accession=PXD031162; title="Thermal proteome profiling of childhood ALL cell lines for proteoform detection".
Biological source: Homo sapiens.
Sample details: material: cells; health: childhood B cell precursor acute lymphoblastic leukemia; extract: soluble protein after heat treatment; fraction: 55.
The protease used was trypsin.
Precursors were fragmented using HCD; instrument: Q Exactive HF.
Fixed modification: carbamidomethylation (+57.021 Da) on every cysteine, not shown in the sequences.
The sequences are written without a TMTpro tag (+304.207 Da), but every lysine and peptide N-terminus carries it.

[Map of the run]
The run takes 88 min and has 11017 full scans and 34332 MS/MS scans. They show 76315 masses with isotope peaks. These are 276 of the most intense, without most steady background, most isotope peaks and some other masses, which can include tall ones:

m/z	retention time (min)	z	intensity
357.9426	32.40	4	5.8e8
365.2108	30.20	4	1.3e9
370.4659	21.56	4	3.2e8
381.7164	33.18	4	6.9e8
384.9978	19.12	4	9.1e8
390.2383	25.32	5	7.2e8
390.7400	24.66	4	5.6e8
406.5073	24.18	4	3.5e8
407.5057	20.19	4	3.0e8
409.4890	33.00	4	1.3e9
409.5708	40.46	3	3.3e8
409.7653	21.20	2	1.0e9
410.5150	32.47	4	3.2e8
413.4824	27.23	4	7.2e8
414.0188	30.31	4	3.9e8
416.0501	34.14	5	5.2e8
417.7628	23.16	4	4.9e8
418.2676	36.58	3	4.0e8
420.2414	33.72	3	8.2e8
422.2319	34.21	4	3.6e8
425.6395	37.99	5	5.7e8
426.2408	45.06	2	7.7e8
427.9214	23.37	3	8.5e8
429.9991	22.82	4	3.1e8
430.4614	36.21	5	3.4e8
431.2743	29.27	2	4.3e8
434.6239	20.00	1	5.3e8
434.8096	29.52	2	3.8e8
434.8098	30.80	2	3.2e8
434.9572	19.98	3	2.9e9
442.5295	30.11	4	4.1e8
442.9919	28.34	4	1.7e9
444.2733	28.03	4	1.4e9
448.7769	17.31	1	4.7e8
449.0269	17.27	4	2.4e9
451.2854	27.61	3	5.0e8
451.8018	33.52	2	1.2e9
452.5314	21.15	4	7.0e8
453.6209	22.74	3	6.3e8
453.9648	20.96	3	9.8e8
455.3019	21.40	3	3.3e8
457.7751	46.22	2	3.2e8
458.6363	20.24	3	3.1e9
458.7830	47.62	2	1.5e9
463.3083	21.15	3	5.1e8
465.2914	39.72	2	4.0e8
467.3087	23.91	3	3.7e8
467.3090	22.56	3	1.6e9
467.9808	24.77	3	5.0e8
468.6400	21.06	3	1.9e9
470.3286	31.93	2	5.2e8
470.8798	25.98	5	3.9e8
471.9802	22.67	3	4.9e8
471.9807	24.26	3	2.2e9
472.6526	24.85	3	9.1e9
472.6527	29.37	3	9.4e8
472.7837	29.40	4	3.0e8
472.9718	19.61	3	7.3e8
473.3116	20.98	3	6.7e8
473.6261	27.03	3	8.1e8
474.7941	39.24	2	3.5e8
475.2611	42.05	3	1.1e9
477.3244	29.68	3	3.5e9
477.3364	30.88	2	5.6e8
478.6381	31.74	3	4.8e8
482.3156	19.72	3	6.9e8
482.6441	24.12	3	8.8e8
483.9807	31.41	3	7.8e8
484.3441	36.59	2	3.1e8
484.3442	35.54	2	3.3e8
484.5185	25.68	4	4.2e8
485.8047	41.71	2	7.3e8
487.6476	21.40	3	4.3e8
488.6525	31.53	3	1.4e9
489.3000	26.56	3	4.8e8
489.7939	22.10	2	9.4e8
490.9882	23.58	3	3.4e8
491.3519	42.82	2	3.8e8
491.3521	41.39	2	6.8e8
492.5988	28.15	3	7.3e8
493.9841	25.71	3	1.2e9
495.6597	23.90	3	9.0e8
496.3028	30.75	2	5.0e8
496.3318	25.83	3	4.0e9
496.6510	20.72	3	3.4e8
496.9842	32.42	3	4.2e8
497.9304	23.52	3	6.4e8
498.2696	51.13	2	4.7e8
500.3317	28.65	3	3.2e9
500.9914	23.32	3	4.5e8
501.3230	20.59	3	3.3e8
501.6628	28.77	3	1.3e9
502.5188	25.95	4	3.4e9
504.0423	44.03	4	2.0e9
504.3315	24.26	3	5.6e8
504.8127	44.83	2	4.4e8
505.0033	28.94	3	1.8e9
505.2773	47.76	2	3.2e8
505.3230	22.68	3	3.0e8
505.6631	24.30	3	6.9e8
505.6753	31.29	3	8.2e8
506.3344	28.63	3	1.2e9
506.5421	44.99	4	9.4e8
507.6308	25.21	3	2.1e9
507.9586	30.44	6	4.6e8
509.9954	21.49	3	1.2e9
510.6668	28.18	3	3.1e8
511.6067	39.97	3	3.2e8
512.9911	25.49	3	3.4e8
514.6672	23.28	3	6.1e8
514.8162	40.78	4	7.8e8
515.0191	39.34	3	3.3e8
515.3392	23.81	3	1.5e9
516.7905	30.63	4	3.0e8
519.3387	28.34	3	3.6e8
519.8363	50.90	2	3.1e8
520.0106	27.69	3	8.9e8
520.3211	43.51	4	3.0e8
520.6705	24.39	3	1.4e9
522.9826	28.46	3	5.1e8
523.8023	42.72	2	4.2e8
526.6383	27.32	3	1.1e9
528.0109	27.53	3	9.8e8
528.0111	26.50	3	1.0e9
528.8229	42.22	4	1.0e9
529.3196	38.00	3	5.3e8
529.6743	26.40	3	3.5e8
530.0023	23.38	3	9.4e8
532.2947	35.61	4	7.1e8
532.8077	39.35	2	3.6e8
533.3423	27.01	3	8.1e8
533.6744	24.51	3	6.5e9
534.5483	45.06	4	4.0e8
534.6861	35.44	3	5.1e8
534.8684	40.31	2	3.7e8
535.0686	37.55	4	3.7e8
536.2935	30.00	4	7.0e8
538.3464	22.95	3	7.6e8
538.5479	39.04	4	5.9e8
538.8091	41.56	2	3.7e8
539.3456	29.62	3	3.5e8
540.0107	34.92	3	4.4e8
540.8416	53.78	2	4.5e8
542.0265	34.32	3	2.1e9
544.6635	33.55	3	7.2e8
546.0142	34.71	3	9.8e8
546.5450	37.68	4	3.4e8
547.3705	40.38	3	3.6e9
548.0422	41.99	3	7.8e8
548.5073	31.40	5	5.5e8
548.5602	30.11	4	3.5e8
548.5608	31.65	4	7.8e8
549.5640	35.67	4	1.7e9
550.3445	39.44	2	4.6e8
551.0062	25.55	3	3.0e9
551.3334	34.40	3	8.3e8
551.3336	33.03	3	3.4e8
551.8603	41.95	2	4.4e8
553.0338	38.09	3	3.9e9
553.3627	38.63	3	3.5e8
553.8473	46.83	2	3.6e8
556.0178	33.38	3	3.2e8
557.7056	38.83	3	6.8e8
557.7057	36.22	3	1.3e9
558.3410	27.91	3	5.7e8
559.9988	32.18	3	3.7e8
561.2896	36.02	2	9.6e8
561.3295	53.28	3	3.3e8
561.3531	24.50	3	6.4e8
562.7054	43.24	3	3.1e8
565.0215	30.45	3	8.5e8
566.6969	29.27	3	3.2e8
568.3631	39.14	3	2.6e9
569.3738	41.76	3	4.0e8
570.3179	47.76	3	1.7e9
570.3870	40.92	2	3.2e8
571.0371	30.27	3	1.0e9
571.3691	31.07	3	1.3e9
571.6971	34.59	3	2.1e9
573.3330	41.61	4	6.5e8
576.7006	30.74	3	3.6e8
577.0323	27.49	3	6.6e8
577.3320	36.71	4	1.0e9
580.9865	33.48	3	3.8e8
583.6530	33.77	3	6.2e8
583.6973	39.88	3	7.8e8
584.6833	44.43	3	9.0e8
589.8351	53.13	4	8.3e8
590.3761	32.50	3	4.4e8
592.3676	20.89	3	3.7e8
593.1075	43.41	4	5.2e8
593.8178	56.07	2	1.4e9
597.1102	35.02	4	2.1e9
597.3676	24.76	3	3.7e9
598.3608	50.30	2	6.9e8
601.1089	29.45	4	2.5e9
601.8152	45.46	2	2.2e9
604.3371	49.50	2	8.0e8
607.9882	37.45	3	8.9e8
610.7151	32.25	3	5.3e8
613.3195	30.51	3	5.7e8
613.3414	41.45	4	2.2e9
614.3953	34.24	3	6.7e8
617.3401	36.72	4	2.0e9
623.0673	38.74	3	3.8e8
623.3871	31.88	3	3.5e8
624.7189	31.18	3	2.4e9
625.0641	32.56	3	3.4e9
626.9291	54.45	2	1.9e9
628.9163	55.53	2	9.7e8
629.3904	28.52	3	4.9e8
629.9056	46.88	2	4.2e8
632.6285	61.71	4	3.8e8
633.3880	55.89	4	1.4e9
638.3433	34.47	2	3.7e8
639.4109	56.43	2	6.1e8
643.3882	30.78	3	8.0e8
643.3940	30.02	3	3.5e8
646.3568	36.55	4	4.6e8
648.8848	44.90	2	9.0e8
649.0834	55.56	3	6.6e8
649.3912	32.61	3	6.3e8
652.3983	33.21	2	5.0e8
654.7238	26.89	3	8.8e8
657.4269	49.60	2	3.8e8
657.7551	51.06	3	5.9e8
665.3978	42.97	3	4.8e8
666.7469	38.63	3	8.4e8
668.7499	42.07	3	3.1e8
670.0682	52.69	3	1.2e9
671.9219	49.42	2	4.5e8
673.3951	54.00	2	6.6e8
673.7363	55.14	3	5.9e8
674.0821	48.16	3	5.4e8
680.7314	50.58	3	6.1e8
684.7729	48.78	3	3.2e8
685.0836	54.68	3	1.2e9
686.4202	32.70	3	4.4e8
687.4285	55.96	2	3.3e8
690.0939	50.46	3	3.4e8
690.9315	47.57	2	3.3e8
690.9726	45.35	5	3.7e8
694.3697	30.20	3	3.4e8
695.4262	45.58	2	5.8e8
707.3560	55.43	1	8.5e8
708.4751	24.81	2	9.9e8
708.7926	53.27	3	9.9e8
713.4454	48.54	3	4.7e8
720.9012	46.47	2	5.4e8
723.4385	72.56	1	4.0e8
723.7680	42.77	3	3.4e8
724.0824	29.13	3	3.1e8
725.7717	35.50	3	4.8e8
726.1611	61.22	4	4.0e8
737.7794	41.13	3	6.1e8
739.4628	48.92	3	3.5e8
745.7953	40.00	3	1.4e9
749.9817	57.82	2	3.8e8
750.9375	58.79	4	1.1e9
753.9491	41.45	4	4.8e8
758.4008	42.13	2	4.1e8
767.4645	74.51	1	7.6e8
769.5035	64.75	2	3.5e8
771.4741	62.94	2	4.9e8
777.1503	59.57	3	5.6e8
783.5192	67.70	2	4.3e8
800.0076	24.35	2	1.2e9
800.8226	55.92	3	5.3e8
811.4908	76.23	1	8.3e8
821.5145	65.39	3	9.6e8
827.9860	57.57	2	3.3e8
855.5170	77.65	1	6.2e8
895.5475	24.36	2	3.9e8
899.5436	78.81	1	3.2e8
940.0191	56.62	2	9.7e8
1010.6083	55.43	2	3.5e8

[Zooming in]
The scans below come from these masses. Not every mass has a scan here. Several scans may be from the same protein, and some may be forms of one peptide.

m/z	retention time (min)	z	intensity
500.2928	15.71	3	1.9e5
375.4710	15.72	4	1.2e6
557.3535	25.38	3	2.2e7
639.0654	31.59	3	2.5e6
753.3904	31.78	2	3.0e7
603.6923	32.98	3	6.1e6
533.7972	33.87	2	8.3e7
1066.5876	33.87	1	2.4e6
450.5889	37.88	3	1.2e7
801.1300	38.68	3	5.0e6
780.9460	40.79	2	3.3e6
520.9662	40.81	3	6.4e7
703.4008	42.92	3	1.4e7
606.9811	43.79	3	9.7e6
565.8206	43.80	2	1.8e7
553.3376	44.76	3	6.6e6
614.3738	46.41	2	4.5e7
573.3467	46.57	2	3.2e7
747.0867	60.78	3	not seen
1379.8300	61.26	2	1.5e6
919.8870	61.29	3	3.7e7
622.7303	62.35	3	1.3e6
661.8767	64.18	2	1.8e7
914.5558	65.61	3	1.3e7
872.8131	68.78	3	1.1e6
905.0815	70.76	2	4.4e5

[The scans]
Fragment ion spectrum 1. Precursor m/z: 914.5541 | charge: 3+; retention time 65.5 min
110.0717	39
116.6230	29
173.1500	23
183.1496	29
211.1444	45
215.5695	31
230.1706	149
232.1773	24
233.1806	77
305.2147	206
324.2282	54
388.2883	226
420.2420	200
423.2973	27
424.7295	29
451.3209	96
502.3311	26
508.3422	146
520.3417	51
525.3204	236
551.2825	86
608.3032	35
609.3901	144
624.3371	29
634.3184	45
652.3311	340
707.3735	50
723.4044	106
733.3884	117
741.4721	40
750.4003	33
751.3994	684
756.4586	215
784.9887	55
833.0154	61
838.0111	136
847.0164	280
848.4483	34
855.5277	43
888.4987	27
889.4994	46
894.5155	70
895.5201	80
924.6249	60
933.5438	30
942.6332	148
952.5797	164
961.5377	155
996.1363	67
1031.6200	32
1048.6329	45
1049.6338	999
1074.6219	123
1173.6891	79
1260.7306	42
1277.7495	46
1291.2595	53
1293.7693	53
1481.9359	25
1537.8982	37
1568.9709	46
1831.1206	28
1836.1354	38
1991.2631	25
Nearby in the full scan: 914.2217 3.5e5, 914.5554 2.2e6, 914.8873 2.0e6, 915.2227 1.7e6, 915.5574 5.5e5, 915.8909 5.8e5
Fragment annotation:
ion	m/z
int(PI-CO)	183.15
int(PI)	211.14
whole tag	305.21
int(PIL)	324.23
b1+	420.24
int(VPIL)	423.30
y1+	451.32
int(SK-H2O)	502.33
y2+	508.34
int(SK)	520.34
y7++	525.32
b2+	551.28
y3+	609.39
a3+	624.34
b3-H2O+	634.32
b3+	652.33
a4+	723.40
b4-H2O+	733.39
y8++	741.47
b4+	751.40
y4+	756.46
y9++	784.99
b10-H2O++	838.01
b10++	847.02
b5+	848.45
y5+	855.53
a6+	933.54
int(PILVSK)	942.63
y6+	952.58
b6+	961.54
y13++	996.14
y7-H2O+	1031.62
y7+	1049.63
b7+	1074.62
b8+	1173.69
b9+	1260.73
y8+	1481.94
y9+	1568.97
y13+	1991.26
Shortlist:
- DMTVPILVSKPPVFTGK [0.99]
Source protein: Lipoamide acyltransferase component of branched-chain alpha-keto acid dehydrogenase complex, mitochondrial (DBT, P11182)

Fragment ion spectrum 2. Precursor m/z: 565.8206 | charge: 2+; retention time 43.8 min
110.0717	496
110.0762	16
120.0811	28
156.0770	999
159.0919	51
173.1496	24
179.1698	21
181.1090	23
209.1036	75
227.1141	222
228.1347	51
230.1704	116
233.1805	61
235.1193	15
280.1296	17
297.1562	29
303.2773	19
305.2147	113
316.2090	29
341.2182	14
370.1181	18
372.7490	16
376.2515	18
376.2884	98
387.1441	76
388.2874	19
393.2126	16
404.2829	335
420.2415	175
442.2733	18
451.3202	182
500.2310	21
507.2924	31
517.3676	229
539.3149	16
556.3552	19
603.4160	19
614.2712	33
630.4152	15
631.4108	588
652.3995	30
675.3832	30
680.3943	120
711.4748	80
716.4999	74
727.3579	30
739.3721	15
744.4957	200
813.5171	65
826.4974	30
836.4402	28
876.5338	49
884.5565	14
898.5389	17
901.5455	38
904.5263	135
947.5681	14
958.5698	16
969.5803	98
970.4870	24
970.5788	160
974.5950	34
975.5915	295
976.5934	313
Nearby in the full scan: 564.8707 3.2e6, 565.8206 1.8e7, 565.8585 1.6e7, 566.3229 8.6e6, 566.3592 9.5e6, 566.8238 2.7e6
Fragment annotation:
ion	m/z
imm. H	110.07
y1+	156.08
y2-H2O+	209.10
y2+	227.11
int(IN)	228.13
whole tag	305.21
int(INI)	341.22
a1+	376.29
y3+	387.14
b1+	404.28
y4+	500.23
b2+	517.37
a3+	603.42
y5+	614.27
b3+	631.41
a4+	716.50
y6+	727.36
b4+	744.50
a5+	876.53
b5+	904.53
Shortlist:
- VINICAH [0.99]
Source protein: Huntingtin (HTT, P42858)

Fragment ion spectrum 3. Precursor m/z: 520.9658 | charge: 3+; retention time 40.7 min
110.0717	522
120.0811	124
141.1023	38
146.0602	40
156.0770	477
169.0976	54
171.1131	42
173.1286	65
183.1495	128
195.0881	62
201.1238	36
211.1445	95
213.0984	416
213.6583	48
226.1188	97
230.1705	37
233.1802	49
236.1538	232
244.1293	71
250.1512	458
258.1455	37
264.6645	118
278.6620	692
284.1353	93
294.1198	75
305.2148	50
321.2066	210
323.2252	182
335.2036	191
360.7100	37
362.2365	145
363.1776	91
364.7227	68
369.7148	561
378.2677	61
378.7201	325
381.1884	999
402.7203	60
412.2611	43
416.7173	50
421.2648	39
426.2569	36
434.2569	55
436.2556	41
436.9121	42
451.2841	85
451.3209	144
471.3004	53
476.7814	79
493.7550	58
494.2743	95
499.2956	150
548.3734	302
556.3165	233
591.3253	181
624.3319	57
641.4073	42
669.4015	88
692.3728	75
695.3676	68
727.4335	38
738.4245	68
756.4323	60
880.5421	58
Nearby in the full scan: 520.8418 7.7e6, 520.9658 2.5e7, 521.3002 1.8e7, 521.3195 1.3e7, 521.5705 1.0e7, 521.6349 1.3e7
Fragment annotation:
ion	m/z
imm. H	110.07
int(PA-CO)	141.10
y1+	156.08
int(PA)	169.10
int(GL)	171.11
int(LS-CO)	173.13
int(PL-CO)	183.15
y2-H2O+	195.09
int(LS)	201.12
int(PL)	211.14
y2+	213.10
int(PAG)	226.12
b2++	250.15
int(GLS)	258.15
b3++	278.66
y3+	284.14
whole tag	305.21
b4++	335.20
b1+	362.24
y4-H2O+	363.18
b5-H2O++	369.71
b5++	378.72
y4+	381.19
b6-H2O++	426.26
int(PLPAG)	436.26
a2+	471.30
b7-H2O++	476.78
y5+	494.27
b2+	499.30
b3+	556.32
y6+	591.33
a4+	641.41
b4+	669.40
y7+	692.37
b5-H2O+	738.42
b5+	756.43
Shortlist:
- GHGLSITPLPAGH [0.99]
Source protein: Cleavage and polyadenylation specificity factor subunit 2 (CPSF2, Q9P2I0)

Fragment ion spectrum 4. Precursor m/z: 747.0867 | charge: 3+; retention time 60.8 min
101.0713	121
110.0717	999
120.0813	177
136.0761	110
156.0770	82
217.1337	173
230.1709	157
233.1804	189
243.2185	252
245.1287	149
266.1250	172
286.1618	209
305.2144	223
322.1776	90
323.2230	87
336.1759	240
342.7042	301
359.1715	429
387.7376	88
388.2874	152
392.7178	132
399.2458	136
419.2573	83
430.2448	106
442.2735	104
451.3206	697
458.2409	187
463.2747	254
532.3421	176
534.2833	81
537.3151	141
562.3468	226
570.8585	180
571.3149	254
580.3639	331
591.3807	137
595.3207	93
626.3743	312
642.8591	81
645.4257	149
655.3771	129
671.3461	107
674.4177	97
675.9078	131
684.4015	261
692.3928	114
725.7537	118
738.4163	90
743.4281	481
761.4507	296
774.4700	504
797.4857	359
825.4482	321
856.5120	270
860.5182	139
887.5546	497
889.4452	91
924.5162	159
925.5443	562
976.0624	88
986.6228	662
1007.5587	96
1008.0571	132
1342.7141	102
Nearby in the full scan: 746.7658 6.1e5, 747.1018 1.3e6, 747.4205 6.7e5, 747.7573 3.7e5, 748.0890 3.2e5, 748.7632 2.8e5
Fragment annotation:
ion	m/z
imm. Q	101.07
imm. H	110.07
whole tag	305.21
b1+	419.26
y1+	451.32
b2+	532.34
b7++	562.35
y3-CH4SO+	591.38
b8++	626.37
b3+	645.43
y3+	655.38
b9++	675.91
parent-CH4SO+++	725.75
y4-CH4SO+	738.42
b4+	774.47
y5-CH4SO+	825.45
b5+	887.55
y5+	889.45
y6-CH4SO+	924.52
b6+	986.62
Shortlist:
- NIIELVHQVSM(ox)GM(ox)K [0.99]
Source protein: Tyrosine-protein kinase SYK (SYK, P43405)

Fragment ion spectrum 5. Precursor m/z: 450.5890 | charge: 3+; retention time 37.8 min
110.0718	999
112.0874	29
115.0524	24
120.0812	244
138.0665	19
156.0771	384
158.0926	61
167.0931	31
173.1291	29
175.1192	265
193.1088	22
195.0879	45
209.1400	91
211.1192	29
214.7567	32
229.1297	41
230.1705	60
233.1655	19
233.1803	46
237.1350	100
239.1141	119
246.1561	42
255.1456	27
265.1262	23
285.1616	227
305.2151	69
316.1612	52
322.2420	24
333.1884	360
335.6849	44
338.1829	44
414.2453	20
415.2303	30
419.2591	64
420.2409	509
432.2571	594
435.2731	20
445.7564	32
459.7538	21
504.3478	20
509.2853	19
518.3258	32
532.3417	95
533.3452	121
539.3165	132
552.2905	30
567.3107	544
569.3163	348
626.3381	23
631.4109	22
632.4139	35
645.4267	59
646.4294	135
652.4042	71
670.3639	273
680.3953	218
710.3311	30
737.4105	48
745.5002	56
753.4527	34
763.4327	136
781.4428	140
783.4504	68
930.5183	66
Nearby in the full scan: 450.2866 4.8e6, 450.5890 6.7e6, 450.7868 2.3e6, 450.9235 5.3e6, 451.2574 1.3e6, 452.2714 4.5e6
Fragment annotation:
ion	m/z
imm. H	110.07
imm. R-NH3	112.09
imm. F	120.08
y1-NH3+	158.09
y1+	175.12
int(HV-CO)	209.14
int(TH-CO)	211.12
y2-NH3+	229.13
int(HV)	237.14
int(TH)	239.11
y2+	246.16
y5++	285.16
whole tag	305.22
y3-NH3+	316.16
y3+	333.19
y6++	335.68
int(THV)	338.18
y4-H2O+	414.25
y4-NH3+	415.23
b1+	420.24
y4+	432.26
b5++	459.75
b6++	509.29
a2+	539.32
y5-NH3+	552.29
b2+	567.31
y5+	569.32
a3+	652.40
y6+	670.36
b3+	680.40
a4+	753.45
b4-H2O+	763.43
b4+	781.44
y7+	783.45
y8+	930.52
Shortlist:
- DFLTHVSAR [0.99]
Source protein: Phosphoribosylformylglycinamidine synthase (PFAS, O15067)

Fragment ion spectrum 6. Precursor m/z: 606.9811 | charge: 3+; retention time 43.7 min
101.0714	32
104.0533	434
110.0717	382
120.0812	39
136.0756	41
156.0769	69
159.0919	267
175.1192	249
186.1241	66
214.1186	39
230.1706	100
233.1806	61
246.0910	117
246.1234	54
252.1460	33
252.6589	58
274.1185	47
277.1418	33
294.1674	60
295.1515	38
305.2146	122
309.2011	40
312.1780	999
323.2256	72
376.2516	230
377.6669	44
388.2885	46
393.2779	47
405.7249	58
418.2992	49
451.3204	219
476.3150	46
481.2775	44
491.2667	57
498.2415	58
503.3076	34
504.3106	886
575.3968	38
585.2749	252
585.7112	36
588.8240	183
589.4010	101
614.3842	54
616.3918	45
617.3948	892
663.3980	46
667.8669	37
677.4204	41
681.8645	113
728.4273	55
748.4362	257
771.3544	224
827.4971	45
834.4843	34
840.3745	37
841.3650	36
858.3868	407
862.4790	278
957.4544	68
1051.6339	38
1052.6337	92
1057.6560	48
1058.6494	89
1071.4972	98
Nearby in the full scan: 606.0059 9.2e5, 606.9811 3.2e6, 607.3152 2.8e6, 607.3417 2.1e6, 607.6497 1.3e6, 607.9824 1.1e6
Fragment annotation:
ion	m/z
imm. Q	101.07
imm. M	104.05
imm. H	110.07
imm. W	159.09
y1+	175.12
int(NV-CO)	186.12
int(NV)	214.12
int(MN)	246.09
int(SW-CO)	246.12
int(SW)	274.12
y2-H2O+	294.17
y2-NH3+	295.15
whole tag	305.21
y2+	312.18
b1+	376.25
y6-NH3++	377.67
a2+	476.32
y4+	498.24
b2+	504.31
y5+	585.27
a3+	589.40
b3+	617.39
b4+	748.44
y6+	771.35
a5+	834.48
y7-H2O+	840.37
y7-NH3+	841.37
y7+	858.39
b5+	862.48
y8+	957.45
y9+	1071.50
Shortlist:
- AQIMNVSWSADHR [0.99]
Source protein: Lipoamide acyltransferase component of branched-chain alpha-keto acid dehydrogenase complex, mitochondrial (DBT, P11182)

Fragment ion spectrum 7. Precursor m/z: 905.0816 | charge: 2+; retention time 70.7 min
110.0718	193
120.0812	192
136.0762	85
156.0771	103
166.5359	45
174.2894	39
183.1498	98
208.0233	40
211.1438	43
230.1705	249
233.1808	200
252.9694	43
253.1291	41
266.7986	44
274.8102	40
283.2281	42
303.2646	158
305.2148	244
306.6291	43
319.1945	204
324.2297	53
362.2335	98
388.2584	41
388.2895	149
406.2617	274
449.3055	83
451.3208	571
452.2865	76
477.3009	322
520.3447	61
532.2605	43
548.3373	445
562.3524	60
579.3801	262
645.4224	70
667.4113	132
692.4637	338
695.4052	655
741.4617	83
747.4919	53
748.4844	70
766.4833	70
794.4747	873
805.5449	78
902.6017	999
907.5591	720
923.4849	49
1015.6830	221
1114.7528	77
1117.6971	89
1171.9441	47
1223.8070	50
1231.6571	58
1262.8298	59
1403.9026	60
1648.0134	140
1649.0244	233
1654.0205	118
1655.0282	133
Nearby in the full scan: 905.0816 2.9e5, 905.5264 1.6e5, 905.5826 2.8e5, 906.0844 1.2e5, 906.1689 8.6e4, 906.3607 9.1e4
Fragment annotation:
ion	m/z
imm. F	120.08
int(LP-CO)	183.15
int(LP)	211.14
whole tag	305.21
int(LPI)	324.23
b1+	406.26
a2+	449.31
y1+	451.32
int(PILQ)	452.29
b2+	477.30
a3+	520.34
b3+	548.34
y2-NH3+	562.35
y2+	579.38
a4+	667.41
y3+	692.46
b4+	695.41
a5+	766.48
b5+	794.47
y4+	805.54
y5+	902.60
b6+	907.56
y6+	1015.68
y7+	1114.75
b8+	1117.70
y10+	1403.90
Shortlist:
- TAAFVLPILQK [0.99]
Source protein: Probable ATP-dependent RNA helicase DDX49 (DDX49, Q9Y6V7)

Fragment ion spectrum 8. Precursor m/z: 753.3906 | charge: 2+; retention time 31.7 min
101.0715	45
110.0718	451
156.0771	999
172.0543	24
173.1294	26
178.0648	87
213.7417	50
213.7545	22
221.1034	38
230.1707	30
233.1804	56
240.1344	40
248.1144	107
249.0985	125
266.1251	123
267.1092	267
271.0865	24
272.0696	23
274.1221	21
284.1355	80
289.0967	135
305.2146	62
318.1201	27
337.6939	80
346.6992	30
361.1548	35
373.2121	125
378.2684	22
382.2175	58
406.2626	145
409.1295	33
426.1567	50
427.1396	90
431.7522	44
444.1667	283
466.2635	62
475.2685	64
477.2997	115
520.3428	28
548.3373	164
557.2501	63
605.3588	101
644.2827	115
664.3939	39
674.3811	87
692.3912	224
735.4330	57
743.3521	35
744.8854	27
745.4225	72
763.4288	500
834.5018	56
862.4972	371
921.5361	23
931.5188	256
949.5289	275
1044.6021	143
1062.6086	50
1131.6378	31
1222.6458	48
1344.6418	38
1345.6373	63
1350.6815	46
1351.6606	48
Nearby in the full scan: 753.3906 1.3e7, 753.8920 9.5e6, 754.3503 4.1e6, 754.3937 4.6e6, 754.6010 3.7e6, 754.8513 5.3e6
Fragment annotation:
ion	m/z
imm. Q	101.07
imm. H	110.07
y1+	156.08
y2-H2O+	266.13
y2-NH3+	267.11
int(IC)	274.12
y2+	284.14
int(CQ)	289.10
whole tag	305.21
int(SIC)	361.15
a1+	378.27
b1+	406.26
y3-H2O+	426.16
y3-NH3+	427.14
y3+	444.17
b2+	477.30
a3+	520.34
b3+	548.34
y4+	557.25
b4+	605.36
y5+	644.28
a5+	664.39
b5-H2O+	674.38
b5+	692.39
a6+	735.43
y6+	743.35
b6-H2O+	745.42
b6+	763.43
a7+	834.50
b7+	862.50
a8+	921.54
b8-H2O+	931.52
b8+	949.53
b9-H2O+	1044.60
b9+	1062.61
b10+	1222.65
Shortlist:
- TAAGSAVSICQH [0.99]
Source protein: Huntingtin (HTT, P42858)

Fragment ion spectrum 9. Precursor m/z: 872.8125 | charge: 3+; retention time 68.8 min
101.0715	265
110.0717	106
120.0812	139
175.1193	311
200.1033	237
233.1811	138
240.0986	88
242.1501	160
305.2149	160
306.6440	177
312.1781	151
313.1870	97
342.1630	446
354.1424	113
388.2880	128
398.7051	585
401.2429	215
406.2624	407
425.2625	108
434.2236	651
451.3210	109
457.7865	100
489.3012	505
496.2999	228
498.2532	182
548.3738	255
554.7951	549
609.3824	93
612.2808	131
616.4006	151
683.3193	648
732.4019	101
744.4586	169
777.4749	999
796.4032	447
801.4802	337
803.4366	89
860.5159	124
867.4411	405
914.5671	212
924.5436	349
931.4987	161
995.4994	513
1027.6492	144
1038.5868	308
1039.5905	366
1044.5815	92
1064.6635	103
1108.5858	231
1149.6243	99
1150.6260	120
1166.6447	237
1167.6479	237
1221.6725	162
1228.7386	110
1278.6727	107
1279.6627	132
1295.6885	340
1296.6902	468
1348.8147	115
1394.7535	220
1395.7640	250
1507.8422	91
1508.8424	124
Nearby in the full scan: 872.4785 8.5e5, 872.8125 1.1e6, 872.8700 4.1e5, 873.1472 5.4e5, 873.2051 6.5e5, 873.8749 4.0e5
Fragment annotation:
ion	m/z
imm. Q	101.07
imm. H	110.07
imm. F	120.08
y1+	175.12
int(AQ)	200.10
int(QL)	242.15
whole tag	305.21
y2+	312.18
int(LAQ)	313.19
y3+	425.26
y4+	496.30
y5+	609.38
b2+	612.28
b3+	683.32
b4-CH4SO+	732.40
y7+	777.47
b4+	796.40
b5-CH4SO+	803.44
b5+	867.44
y8+	924.54
b6-CH4SO+	931.50
b6+	995.50
y9+	1038.59
y9+ M+1	1039.59
b7-CH4SO+	1044.58
b7+	1108.59
y10-NH3+	1149.62
y10-NH3+ M+1	1150.63
y10+	1166.64
y10+ M+1	1167.65
b8+	1221.67
y11-NH3+	1278.67
y11+	1295.69
y11+ M+1	1296.69
y12+	1394.75
y12+ M+1	1395.76
y13+	1507.84
y13+ M+1	1508.84
Shortlist:
- CM(ox)ALAQLLVEQNFPAIAIHR at M+1 [0.99]
Source protein: ATP-dependent RNA helicase DDX39A (DDX39A, O00148)

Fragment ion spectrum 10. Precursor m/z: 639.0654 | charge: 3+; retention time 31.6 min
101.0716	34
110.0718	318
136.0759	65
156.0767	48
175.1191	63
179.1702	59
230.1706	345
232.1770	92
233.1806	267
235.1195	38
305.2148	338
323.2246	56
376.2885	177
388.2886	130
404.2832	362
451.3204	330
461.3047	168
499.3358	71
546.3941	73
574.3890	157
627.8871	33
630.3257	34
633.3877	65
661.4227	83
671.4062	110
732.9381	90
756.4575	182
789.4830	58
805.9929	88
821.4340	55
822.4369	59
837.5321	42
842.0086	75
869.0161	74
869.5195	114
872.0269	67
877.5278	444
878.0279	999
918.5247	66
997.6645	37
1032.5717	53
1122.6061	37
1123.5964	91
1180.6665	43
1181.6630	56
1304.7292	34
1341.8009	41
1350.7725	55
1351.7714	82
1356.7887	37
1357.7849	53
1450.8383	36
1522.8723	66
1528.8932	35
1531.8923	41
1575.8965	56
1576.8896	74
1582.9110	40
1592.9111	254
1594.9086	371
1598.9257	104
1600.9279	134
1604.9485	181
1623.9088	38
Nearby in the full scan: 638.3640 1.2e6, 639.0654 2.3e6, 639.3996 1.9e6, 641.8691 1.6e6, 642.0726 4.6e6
Fragment annotation:
ion	m/z
imm. Q	101.07
whole tag	305.21
a1+	376.29
b1+	404.28
y1+	451.32
b2+	461.30
y3++	499.34
a3+	546.39
b3+	574.39
y5++	627.89
parent-NH3+++	633.39
b4+	661.42
y6++	671.41
b8++	732.94
y8++	756.46
b5+	789.48
b6+	918.52
y3+	997.66
b7+	1032.57
y6+	1341.80
Shortlist:
- VGISQENKK [0.99]
Source protein: PSME3-interacting protein (PSME3IP1, Q9GZU8)

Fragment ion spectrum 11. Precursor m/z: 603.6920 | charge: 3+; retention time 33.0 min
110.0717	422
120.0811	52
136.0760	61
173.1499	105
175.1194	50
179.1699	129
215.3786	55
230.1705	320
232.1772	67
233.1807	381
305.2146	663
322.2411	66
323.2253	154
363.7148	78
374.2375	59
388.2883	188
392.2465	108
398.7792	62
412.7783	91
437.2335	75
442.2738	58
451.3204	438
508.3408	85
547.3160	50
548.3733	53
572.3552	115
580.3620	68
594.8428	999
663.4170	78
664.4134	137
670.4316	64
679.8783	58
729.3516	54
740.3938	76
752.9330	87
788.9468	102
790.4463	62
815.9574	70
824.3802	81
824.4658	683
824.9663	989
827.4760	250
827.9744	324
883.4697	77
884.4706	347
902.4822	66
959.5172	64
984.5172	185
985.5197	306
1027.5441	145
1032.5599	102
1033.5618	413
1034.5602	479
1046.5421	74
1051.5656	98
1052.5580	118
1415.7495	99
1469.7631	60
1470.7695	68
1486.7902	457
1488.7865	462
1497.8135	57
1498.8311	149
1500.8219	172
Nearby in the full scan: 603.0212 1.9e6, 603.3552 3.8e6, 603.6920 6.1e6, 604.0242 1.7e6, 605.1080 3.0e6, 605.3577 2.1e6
Fragment annotation:
ion	m/z
imm. F	120.08
whole tag	305.21
b1+	392.25
b2++	412.78
y1+	451.32
y2+	580.36
y3+	740.39
y5+	984.52
y5+ M+1	985.52
Shortlist:
- SKPFCEK at M+1 [0.75]
- other [0.25]
Source protein: Proteasome assembly chaperone 2 (PSMG2, Q969U7), if the peptide is right

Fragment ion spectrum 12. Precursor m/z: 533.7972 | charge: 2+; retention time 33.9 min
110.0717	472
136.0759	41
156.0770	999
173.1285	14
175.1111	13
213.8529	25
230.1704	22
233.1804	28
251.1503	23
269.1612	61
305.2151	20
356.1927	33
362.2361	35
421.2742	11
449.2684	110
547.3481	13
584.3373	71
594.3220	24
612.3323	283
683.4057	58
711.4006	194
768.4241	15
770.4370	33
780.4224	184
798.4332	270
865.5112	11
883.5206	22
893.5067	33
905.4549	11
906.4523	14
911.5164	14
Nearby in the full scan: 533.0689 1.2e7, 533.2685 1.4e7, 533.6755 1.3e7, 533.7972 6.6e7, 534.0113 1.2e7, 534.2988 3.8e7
Fragment annotation:
ion	m/z
imm. H	110.07
imm. Y	136.08
y1+	156.08
y2-H2O+	251.15
y2+	269.16
whole tag	305.22
y3+	356.19
b1+	362.24
a2+	421.27
b2+	449.27
a3+	584.34
b3-H2O+	594.32
b3+	612.33
a4+	683.41
b4+	711.40
a5+	770.44
b5-H2O+	780.42
b5+	798.43
a6+	883.52
b6-H2O+	893.51
b6+	911.52
Shortlist:
- GSYVSIH [0.99]
Source protein: ATP-dependent RNA helicase DDX39A (DDX39A, O00148) (or a close relative)

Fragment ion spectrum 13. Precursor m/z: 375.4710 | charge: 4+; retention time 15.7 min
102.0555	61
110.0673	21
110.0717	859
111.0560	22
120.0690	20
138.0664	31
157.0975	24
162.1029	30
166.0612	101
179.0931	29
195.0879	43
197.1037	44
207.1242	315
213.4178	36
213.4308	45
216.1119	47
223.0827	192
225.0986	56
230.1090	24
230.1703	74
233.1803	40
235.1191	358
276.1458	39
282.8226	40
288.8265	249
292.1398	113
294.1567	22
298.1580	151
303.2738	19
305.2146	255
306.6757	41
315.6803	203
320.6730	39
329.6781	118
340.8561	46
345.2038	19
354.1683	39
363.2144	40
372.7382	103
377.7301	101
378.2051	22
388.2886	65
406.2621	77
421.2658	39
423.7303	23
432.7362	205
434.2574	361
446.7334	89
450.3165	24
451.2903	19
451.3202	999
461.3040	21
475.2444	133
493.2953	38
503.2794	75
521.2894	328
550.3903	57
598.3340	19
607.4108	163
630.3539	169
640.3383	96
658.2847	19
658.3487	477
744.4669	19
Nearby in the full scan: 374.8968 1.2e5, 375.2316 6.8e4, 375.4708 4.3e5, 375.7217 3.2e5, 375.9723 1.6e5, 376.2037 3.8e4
Fragment annotation:
ion	m/z
imm. E	102.06
imm. H	110.07
int(GV)	157.10
int(HG)	195.09
int(SH-CO)	197.10
int(HP-CO)	207.12
int(SH)	225.10
int(HP)	235.12
int(PHG)	292.14
int(HGV)	294.16
b5+++	298.16
whole tag	305.21
b3-H2O++	320.67
b3++	329.68
y4++	372.74
b4++	378.21
a1+	406.26
y5++	421.27
b1+	434.26
b5++	446.73
y1+	451.32
b6++	475.24
a2+	493.30
b2-H2O+	503.28
b2+	521.29
y2+	550.39
y3+	607.41
a3+	630.35
b3-H2O+	640.34
b3+	658.35
y4+	744.47
Shortlist:
- ESHPHGVK [0.99]
Source protein: Small acidic protein (SMAP, O00193)

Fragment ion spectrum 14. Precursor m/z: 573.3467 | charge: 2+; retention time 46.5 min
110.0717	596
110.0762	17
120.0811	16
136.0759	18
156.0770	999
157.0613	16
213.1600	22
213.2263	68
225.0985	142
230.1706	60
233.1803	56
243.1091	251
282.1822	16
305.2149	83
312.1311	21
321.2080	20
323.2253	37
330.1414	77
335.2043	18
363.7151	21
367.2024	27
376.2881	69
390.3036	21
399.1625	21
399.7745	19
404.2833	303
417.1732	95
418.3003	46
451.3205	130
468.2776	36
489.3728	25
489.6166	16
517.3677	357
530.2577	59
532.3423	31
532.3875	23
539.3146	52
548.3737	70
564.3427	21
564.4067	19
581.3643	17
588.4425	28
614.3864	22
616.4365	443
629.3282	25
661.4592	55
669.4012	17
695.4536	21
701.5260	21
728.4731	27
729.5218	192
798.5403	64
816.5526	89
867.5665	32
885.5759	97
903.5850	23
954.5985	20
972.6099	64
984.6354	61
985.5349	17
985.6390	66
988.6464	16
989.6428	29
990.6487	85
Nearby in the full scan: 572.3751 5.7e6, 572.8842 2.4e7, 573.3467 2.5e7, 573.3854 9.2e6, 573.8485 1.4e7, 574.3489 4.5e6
Fragment annotation:
ion	m/z
imm. H	110.07
y1+	156.08
int(IV)	213.16
y2-H2O+	225.10
y2+	243.11
whole tag	305.21
y3-H2O+	312.13
y3+	330.14
a1+	376.29
y4-H2O+	399.16
b1+	404.28
y4+	417.17
a2+	489.37
b2+	517.37
y5+	530.26
parent-H2O++	564.34
a3+	588.44
b3+	616.44
y6+	629.33
a4+	701.53
b4+	729.52
b5-H2O+	798.54
b5+	816.55
b6-H2O+	885.58
b6+	903.59
b7-H2O+	972.61
Shortlist:
- VIVLSSSH [0.99]
Source protein: Proteasome assembly chaperone 2 (PSMG2, Q969U7)

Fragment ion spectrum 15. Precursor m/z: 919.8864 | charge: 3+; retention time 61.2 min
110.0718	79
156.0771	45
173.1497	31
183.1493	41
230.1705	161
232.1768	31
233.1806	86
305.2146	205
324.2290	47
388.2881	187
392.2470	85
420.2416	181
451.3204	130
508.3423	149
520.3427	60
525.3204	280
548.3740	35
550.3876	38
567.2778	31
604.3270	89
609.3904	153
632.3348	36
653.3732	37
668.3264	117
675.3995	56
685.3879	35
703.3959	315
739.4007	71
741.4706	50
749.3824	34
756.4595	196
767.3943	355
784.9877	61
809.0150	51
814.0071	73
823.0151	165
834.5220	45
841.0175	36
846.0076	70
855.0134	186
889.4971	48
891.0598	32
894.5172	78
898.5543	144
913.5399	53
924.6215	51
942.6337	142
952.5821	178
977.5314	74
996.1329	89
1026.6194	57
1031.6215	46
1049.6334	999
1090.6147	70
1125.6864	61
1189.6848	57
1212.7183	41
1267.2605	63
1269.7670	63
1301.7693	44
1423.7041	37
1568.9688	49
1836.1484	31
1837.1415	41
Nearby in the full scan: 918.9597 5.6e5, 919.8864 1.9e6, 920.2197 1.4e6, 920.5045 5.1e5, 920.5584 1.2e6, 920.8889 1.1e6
Compared with scan 1, the neutral mass is about 16.00 Da heavier. Shared peaks include scan 1's y4+, y6+, y7+, y7++, y8++, y9+, y9++ and y13++. Moved by the same mass: scan 1's b2+ to 567.28, b3+ to 668.33, b4+ to 767.39, b6+ to 977.53, b7+ to 1090.61.
Fragment annotation:
ion	m/z
whole tag	305.21
int(PIL)	324.23
a1+	392.25
b1+	420.24
y1+	451.32
y2+	508.34
int(SK)	520.34
y7++	525.32
b2+	567.28
b3-CH4SO+	604.33
y3+	609.39
b3+	668.33
b4-CH4SO+	703.40
a4+	739.40
y8++	741.47
b4-H2O+	749.38
y4+	756.46
b4+	767.39
y9++	784.99
y10++	834.52
b10-H2O++	846.01
b10++	855.01
y11++	891.06
parent-CH4SO+++	898.55
int(PILVSK)	942.63
y6+	952.58
b6+	977.53
y13++	996.13
b7-CH4SO+	1026.62
y7-H2O+	1031.62
y7+	1049.63
b7+	1090.61
b8-CH4SO+	1125.69
b8+	1189.68
b9-CH4SO+	1212.72
y9+	1568.97
Shortlist:
- DM(ox)TVPILVSKPPVFTGK [0.99]
Source protein: Lipoamide acyltransferase component of branched-chain alpha-keto acid dehydrogenase complex, mitochondrial (DBT, P11182)

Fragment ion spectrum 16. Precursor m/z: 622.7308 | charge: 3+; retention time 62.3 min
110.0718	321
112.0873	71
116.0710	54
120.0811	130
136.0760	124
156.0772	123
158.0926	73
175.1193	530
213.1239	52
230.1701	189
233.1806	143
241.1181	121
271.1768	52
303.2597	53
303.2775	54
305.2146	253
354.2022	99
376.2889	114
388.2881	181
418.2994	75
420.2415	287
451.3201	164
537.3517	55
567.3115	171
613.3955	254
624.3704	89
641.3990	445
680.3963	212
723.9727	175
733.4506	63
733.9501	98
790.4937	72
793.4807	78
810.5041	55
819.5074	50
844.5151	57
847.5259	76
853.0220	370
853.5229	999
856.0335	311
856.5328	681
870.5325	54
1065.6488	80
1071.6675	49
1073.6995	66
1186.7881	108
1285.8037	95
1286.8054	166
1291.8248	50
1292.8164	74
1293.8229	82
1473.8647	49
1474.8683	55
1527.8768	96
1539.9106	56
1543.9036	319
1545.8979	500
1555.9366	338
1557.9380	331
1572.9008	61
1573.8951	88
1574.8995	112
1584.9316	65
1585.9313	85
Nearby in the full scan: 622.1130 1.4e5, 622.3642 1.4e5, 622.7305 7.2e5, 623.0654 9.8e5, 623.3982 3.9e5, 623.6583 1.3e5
Fragment annotation:
ion	m/z
imm. R-NH3	112.09
imm. F	120.08
y1-NH3+	158.09
y1+	175.12
y2-NH3+	271.18
whole tag	305.21
int(PE(me)L)	354.20
b1+	420.24
y6++	537.35
b2+	567.31
b5++	613.40
y5-NH3+	624.37
y5+	641.40
b3+	680.40
y9++	723.97
b7++	733.45
b7++ M+1	733.95
b4+	793.48
y6+	1073.70
y7+	1186.79
Shortlist:
- DFLLKPE(me)LLR [0.90]
Source protein: ATP-dependent RNA helicase DDX39A (DDX39A, O00148) (or a close relative)

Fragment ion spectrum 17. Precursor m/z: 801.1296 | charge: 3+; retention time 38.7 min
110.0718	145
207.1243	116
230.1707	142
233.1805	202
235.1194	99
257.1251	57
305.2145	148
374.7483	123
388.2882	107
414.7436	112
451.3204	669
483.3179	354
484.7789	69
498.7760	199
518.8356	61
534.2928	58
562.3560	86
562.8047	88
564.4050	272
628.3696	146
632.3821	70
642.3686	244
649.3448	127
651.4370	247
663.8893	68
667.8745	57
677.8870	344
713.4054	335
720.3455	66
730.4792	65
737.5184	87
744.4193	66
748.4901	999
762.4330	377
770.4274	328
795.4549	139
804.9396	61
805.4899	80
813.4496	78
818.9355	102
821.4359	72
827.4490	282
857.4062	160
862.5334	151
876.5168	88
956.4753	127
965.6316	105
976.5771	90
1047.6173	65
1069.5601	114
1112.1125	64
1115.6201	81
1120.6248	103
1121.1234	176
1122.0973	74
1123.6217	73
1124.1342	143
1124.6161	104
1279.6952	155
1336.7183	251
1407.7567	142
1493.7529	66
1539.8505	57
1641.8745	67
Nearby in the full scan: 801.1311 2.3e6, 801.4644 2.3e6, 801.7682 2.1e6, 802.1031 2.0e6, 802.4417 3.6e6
Fragment annotation:
ion	m/z
int(AAN)	257.13
whole tag	305.21
y4++	374.75
y1+	451.32
b3++	483.32
b4++	518.84
b5++	562.36
y2+	564.41
b6++	642.37
y3+	651.44
b7++	677.89
b8++	713.41
y4-H2O+	730.48
b1+	737.52
y4+	748.49
b9++	770.43
parent-NH3+++	795.45
b10-NH3++	818.94
b10++	827.45
y5+	862.53
b3+	965.63
y6+	976.58
y7+	1047.62
b9+	1539.85
Shortlist:
- KLDASCAANNPSLK [0.99]
Source protein: Serine-protein kinase ATM (ATM, Q13315)

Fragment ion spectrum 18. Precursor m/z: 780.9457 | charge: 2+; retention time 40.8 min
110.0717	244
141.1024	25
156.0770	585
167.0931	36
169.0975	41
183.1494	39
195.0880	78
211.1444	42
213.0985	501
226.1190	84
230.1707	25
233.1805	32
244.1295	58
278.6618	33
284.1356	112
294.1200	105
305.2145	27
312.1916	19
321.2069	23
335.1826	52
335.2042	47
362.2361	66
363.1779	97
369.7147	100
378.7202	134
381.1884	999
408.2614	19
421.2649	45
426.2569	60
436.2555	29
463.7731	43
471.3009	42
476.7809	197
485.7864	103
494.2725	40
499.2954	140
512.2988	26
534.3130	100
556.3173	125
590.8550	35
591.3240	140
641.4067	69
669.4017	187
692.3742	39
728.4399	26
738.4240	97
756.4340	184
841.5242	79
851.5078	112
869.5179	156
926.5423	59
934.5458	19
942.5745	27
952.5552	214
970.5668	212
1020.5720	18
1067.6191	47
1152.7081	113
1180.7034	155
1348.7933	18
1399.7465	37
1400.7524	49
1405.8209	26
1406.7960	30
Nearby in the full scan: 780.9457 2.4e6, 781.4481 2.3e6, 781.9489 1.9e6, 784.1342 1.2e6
Same neutral mass as scan 3, in a different charge state and at about the same time. Recurring here: scan 3's b5+, y1+, y2+, y3+, y4+, y5+, y6+ and y7+.
Fragment annotation:
ion	m/z
imm. H	110.07
int(PA-CO)	141.10
y1+	156.08
int(PA)	169.10
int(PL-CO)	183.15
y2-H2O+	195.09
int(PL)	211.14
y2+	213.10
int(PAG)	226.12
y3+	284.14
whole tag	305.21
int(ITP)	312.19
b1+	362.24
y4-H2O+	363.18
y4+	381.19
b6-H2O++	426.26
int(PLPAG)	436.26
a2+	471.30
b7-H2O++	476.78
b7++	485.79
y5+	494.27
b2+	499.30
b8++	534.31
b3+	556.32
b9++	590.86
y6+	591.32
a4+	641.41
b4+	669.40
y7+	692.37
a5+	728.44
b5-H2O+	738.42
b5+	756.43
a6+	841.52
b6-H2O+	851.51
b6+	869.52
a7+	942.57
b7-H2O+	952.56
b7+	970.57
b8+	1067.62
a9+	1152.71
b9+	1180.70
b11+	1348.79
b12+	1405.82
Shortlist:
- GHGLSITPLPAGH [0.99]
Source protein: Cleavage and polyadenylation specificity factor subunit 2 (CPSF2, Q9P2I0)

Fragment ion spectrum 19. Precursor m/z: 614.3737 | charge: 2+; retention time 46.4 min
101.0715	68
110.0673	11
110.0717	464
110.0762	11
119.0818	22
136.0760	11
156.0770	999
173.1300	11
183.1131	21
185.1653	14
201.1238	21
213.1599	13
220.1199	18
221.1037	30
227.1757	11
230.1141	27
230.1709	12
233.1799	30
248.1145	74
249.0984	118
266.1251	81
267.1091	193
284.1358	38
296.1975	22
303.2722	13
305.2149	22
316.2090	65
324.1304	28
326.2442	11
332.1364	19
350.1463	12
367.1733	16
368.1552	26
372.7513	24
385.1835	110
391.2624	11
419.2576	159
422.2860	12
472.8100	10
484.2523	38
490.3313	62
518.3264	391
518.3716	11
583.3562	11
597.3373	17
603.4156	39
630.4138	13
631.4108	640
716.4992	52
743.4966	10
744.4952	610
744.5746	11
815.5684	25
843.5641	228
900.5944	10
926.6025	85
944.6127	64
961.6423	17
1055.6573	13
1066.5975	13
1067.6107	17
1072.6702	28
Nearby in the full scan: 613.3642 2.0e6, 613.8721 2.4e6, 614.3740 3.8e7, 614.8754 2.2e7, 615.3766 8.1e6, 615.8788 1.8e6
Fragment annotation:
ion	m/z
imm. Q	101.07
imm. H	110.07
y1+	156.08
int(VT-CO)	173.13
int(VT-H2O)	183.11
int(VL-CO)	185.17
int(VT)	201.12
int(VL)	213.16
int(LL)	227.18
int(TQ)	230.11
y2-H2O+	266.13
y2-NH3+	267.11
y2+	284.14
whole tag	305.21
int(VLL)	326.24
y3-H2O+	367.17
y3-NH3+	368.16
y3+	385.18
a1+	391.26
b1+	419.26
y4+	484.25
a2+	490.33
b2+	518.33
y5+	597.34
a3+	603.42
b3+	631.41
a4+	716.50
b4+	744.50
a5+	815.57
b5+	843.56
b6-H2O+	926.60
b6+	944.61
b7+	1072.67
Shortlist:
- NVLLVTQH [0.99]
Source protein: Tyrosine-protein kinase SYK (SYK, P43405)

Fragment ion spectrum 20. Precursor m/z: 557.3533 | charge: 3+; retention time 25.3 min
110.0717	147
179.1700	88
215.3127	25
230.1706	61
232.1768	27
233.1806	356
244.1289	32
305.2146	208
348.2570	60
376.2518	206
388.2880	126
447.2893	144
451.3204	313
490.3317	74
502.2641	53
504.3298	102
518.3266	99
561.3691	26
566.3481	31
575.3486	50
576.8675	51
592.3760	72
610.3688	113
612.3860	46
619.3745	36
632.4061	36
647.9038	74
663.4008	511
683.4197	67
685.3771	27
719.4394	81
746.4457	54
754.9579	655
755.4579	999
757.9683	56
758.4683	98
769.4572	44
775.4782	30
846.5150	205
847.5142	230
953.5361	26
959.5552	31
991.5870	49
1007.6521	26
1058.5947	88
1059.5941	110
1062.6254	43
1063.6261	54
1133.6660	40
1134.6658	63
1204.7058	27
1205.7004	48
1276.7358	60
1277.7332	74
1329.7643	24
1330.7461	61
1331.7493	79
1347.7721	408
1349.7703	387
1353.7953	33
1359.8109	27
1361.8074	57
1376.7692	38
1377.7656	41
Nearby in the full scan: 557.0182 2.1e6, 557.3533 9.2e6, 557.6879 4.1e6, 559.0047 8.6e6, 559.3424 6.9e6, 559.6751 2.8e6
Fragment annotation:
ion	m/z
whole tag	305.21
a1+	348.26
b1+	376.25
b2+	447.29
y1+	451.32
a3+	490.33
b5++	504.33
b3+	518.33
int(AGK)	561.37
y2+	566.35
b4+	575.35
y5++	576.87
b7++	610.37
y6++	612.39
int(AAGK)	632.41
y7++	647.90
y3+	663.40
b5+	1007.65
Shortlist:
- AAAGKPDK [0.99]
Source protein: E3 ubiquitin-protein ligase CHFR (CHFR, Q96EP1)

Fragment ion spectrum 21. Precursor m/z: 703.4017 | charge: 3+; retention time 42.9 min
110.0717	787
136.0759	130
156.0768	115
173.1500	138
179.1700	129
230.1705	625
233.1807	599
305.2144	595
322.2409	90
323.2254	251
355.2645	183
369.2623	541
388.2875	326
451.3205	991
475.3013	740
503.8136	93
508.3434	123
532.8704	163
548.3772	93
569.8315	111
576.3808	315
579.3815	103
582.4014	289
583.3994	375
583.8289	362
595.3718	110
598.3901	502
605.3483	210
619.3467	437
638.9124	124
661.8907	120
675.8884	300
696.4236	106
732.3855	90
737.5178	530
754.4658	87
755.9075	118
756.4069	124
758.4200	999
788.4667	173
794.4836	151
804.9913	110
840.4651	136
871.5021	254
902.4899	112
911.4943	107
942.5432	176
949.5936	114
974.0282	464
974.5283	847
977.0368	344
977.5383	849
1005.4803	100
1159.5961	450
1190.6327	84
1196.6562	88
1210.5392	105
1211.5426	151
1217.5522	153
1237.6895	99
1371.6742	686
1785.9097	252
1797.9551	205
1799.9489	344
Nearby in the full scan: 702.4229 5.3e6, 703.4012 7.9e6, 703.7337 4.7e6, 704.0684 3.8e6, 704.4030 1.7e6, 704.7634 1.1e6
Fragment annotation:
ion	m/z
whole tag	305.21
b1++	369.26
y1+	451.32
b3++	475.30
b4++	503.81
b5++	583.83
y2+	598.39
b6++	619.35
b7++	675.89
b1+	737.52
b8++	755.91
b8++ M+1	756.41
y3+	758.42
y4+	871.50
y5+	942.54
b3+	949.59
y7+	1159.60
b6+	1237.69
y9+	1371.67
Shortlist:
- KPDGCAICFK [0.99]
Source protein: Protein angel homolog 2 (ANGEL2, Q5VTE6)

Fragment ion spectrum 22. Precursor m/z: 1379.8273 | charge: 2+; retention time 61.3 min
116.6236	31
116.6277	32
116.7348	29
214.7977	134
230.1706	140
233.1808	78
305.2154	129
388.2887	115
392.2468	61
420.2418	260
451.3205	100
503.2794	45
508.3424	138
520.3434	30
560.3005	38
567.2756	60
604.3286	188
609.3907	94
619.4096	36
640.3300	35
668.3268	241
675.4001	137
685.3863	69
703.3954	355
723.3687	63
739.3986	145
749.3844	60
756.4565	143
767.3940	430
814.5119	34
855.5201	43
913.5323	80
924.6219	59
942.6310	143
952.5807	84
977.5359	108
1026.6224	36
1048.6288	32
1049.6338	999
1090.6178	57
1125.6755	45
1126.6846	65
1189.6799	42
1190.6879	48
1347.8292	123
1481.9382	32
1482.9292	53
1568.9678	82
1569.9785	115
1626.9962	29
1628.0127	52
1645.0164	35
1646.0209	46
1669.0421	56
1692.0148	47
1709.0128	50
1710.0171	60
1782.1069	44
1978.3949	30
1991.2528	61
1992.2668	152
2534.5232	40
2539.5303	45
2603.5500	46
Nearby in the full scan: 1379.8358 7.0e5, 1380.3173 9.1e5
Fragment annotation:
ion	m/z
whole tag	305.22
a1+	392.25
b1+	420.24
y1+	451.32
b2-CH4SO+	503.28
y2+	508.34
int(SK)	520.34
b2+	567.28
b3-CH4SO+	604.33
y3+	609.39
int(VSK)	619.41
a3+	640.33
b3+	668.33
b4-CH4SO+	703.40
a4+	739.40
b4-H2O+	749.38
y4+	756.46
b4+	767.39
y5+	855.52
b6-CH4SO+	913.53
int(PILVSK)	942.63
y6+	952.58
b6+	977.54
b7-CH4SO+	1026.62
y7+	1049.63
b7+	1090.62
b8+	1189.68
b8+ M+1	1190.69
y8+	1481.94
y8+ M+1	1482.93
y9+	1568.97
y9+ M+1	1569.98
b10-CH4SO+	1645.02
b10-CH4SO+ M+1	1646.02
b10+	1709.01
b10+ M+1	1710.02
y13+	1991.25
y13+ M+1	1992.27
Shortlist:
- DM(ox)TVPILVSKPPVFTGK at M+1 [0.99]
Source protein: Lipoamide acyltransferase component of branched-chain alpha-keto acid dehydrogenase complex, mitochondrial (DBT, P11182)

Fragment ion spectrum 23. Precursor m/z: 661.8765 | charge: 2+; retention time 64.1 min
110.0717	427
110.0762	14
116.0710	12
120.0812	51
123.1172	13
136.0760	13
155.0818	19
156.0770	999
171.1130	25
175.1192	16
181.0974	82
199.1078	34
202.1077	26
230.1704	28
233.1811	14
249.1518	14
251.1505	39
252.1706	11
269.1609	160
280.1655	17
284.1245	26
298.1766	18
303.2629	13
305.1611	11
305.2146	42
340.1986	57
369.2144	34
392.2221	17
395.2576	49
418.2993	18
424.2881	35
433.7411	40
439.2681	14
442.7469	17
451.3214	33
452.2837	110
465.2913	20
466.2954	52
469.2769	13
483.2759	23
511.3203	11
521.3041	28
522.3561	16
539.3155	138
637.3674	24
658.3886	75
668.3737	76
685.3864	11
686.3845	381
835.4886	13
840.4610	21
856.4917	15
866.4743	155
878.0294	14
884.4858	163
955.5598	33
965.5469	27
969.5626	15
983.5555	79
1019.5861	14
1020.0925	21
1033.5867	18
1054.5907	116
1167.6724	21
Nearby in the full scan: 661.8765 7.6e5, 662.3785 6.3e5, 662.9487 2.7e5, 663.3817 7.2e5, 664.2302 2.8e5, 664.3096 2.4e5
Fragment annotation:
ion	m/z
imm. H	110.07
imm. F	120.08
y1+	156.08
int(VA)	171.11
int(PT-H2O)	181.10
int(PT)	199.11
y2-H2O+	251.15
y2+	269.16
int(PTV-H2O)	280.17
int(PTV)	298.18
whole tag	305.21
y3+	340.20
int(PTVA)	369.21
a1+	424.29
y4+	439.27
b1+	452.28
a2+	511.32
b2-H2O+	521.30
b2+	539.32
y6+	637.37
a3+	658.39
b3-H2O+	668.37
b3+	686.38
a5+	856.49
b5-H2O+	866.47
b5+	884.49
a6+	955.56
b6-H2O+	965.55
b6+	983.56
b7+	1054.59
b8+	1167.67
Shortlist:
- FSFPTVALH [0.99]
Source protein: Probable ATP-dependent RNA helicase DDX49 (DDX49, Q9Y6V7)

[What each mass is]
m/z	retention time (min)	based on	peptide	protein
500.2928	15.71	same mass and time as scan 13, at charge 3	ESHPHGVK	SMAP
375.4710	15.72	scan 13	ESHPHGVK	SMAP
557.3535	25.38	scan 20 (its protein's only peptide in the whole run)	AAAGKPDK	CHFR (rests on one peptide)
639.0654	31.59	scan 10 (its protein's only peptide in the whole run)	VGISQENKK	PSME3IP1 (rests on one peptide)
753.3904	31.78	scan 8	TAAGSAVSICQH	HTT
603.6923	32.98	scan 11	SKPFCEK at M+1 (uncertain)	PSMG2, if the peptide is right
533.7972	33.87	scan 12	GSYVSIH	DDX39A (or a close relative)
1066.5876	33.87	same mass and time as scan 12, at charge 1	GSYVSIH	DDX39A (or a close relative)
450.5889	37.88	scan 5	DFLTHVSAR	PFAS
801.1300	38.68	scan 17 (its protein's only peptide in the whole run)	KLDASCAANNPSLK	ATM (rests on one peptide)
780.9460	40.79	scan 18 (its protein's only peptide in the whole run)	GHGLSITPLPAGH	CPSF2 (rests on one peptide)
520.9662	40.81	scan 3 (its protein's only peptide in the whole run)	GHGLSITPLPAGH	CPSF2 (rests on one peptide)
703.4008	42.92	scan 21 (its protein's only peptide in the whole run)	KPDGCAICFK	ANGEL2 (rests on one peptide)
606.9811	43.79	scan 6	AQIMNVSWSADHR	DBT
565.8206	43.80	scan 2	VINICAH	HTT
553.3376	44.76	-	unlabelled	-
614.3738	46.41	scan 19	NVLLVTQH	SYK
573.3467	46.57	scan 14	VIVLSSSH	PSMG2
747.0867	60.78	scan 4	NIIELVHQVSM(ox)GM(ox)K	SYK
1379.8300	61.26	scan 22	DM(ox)TVPILVSKPPVFTGK at M+1	DBT
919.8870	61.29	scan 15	DM(ox)TVPILVSKPPVFTGK	DBT
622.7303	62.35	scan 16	DFLLKPE(me)LLR	DDX39A (or a close relative)
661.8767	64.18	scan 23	FSFPTVALH	DDX49
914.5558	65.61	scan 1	DMTVPILVSKPPVFTGK	DBT
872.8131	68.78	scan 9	CM(ox)ALAQLLVEQNFPAIAIHR at M+1	DDX39A
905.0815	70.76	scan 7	TAAFVLPILQK	DDX49

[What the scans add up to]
- Scans 1, 6, 15 and 22: 2 peptides of Lipoamide acyltransferase component of branched-chain alpha-keto acid dehydrogenase complex, mitochondrial (DBT, P11182). These scans cover residues 234-250 and 441-453 of its 482 residues.
- Scans 2 and 8: 2 peptides of Huntingtin (HTT, P42858). These scans cover residues 269-280 and 1148-1154 of its 3142 residues.
- Scans 4 and 19: 2 peptides of Tyrosine-protein kinase SYK (SYK, P43405). These scans cover residues 470-483 and 499-506 of its 635 residues.
- Scans 7 and 23: 2 peptides of Probable ATP-dependent RNA helicase DDX49 (DDX49, Q9Y6V7). These scans cover residues 53-63 and 271-279 of its 483 residues.
- Scans 9, 12 and 16: 3 peptides of ATP-dependent RNA helicase DDX39A (DDX39A, O00148). These scans cover residues 36-42, 48-57 and 299-318 of its 427 residues. 2 of the peptides could also come from a close relative.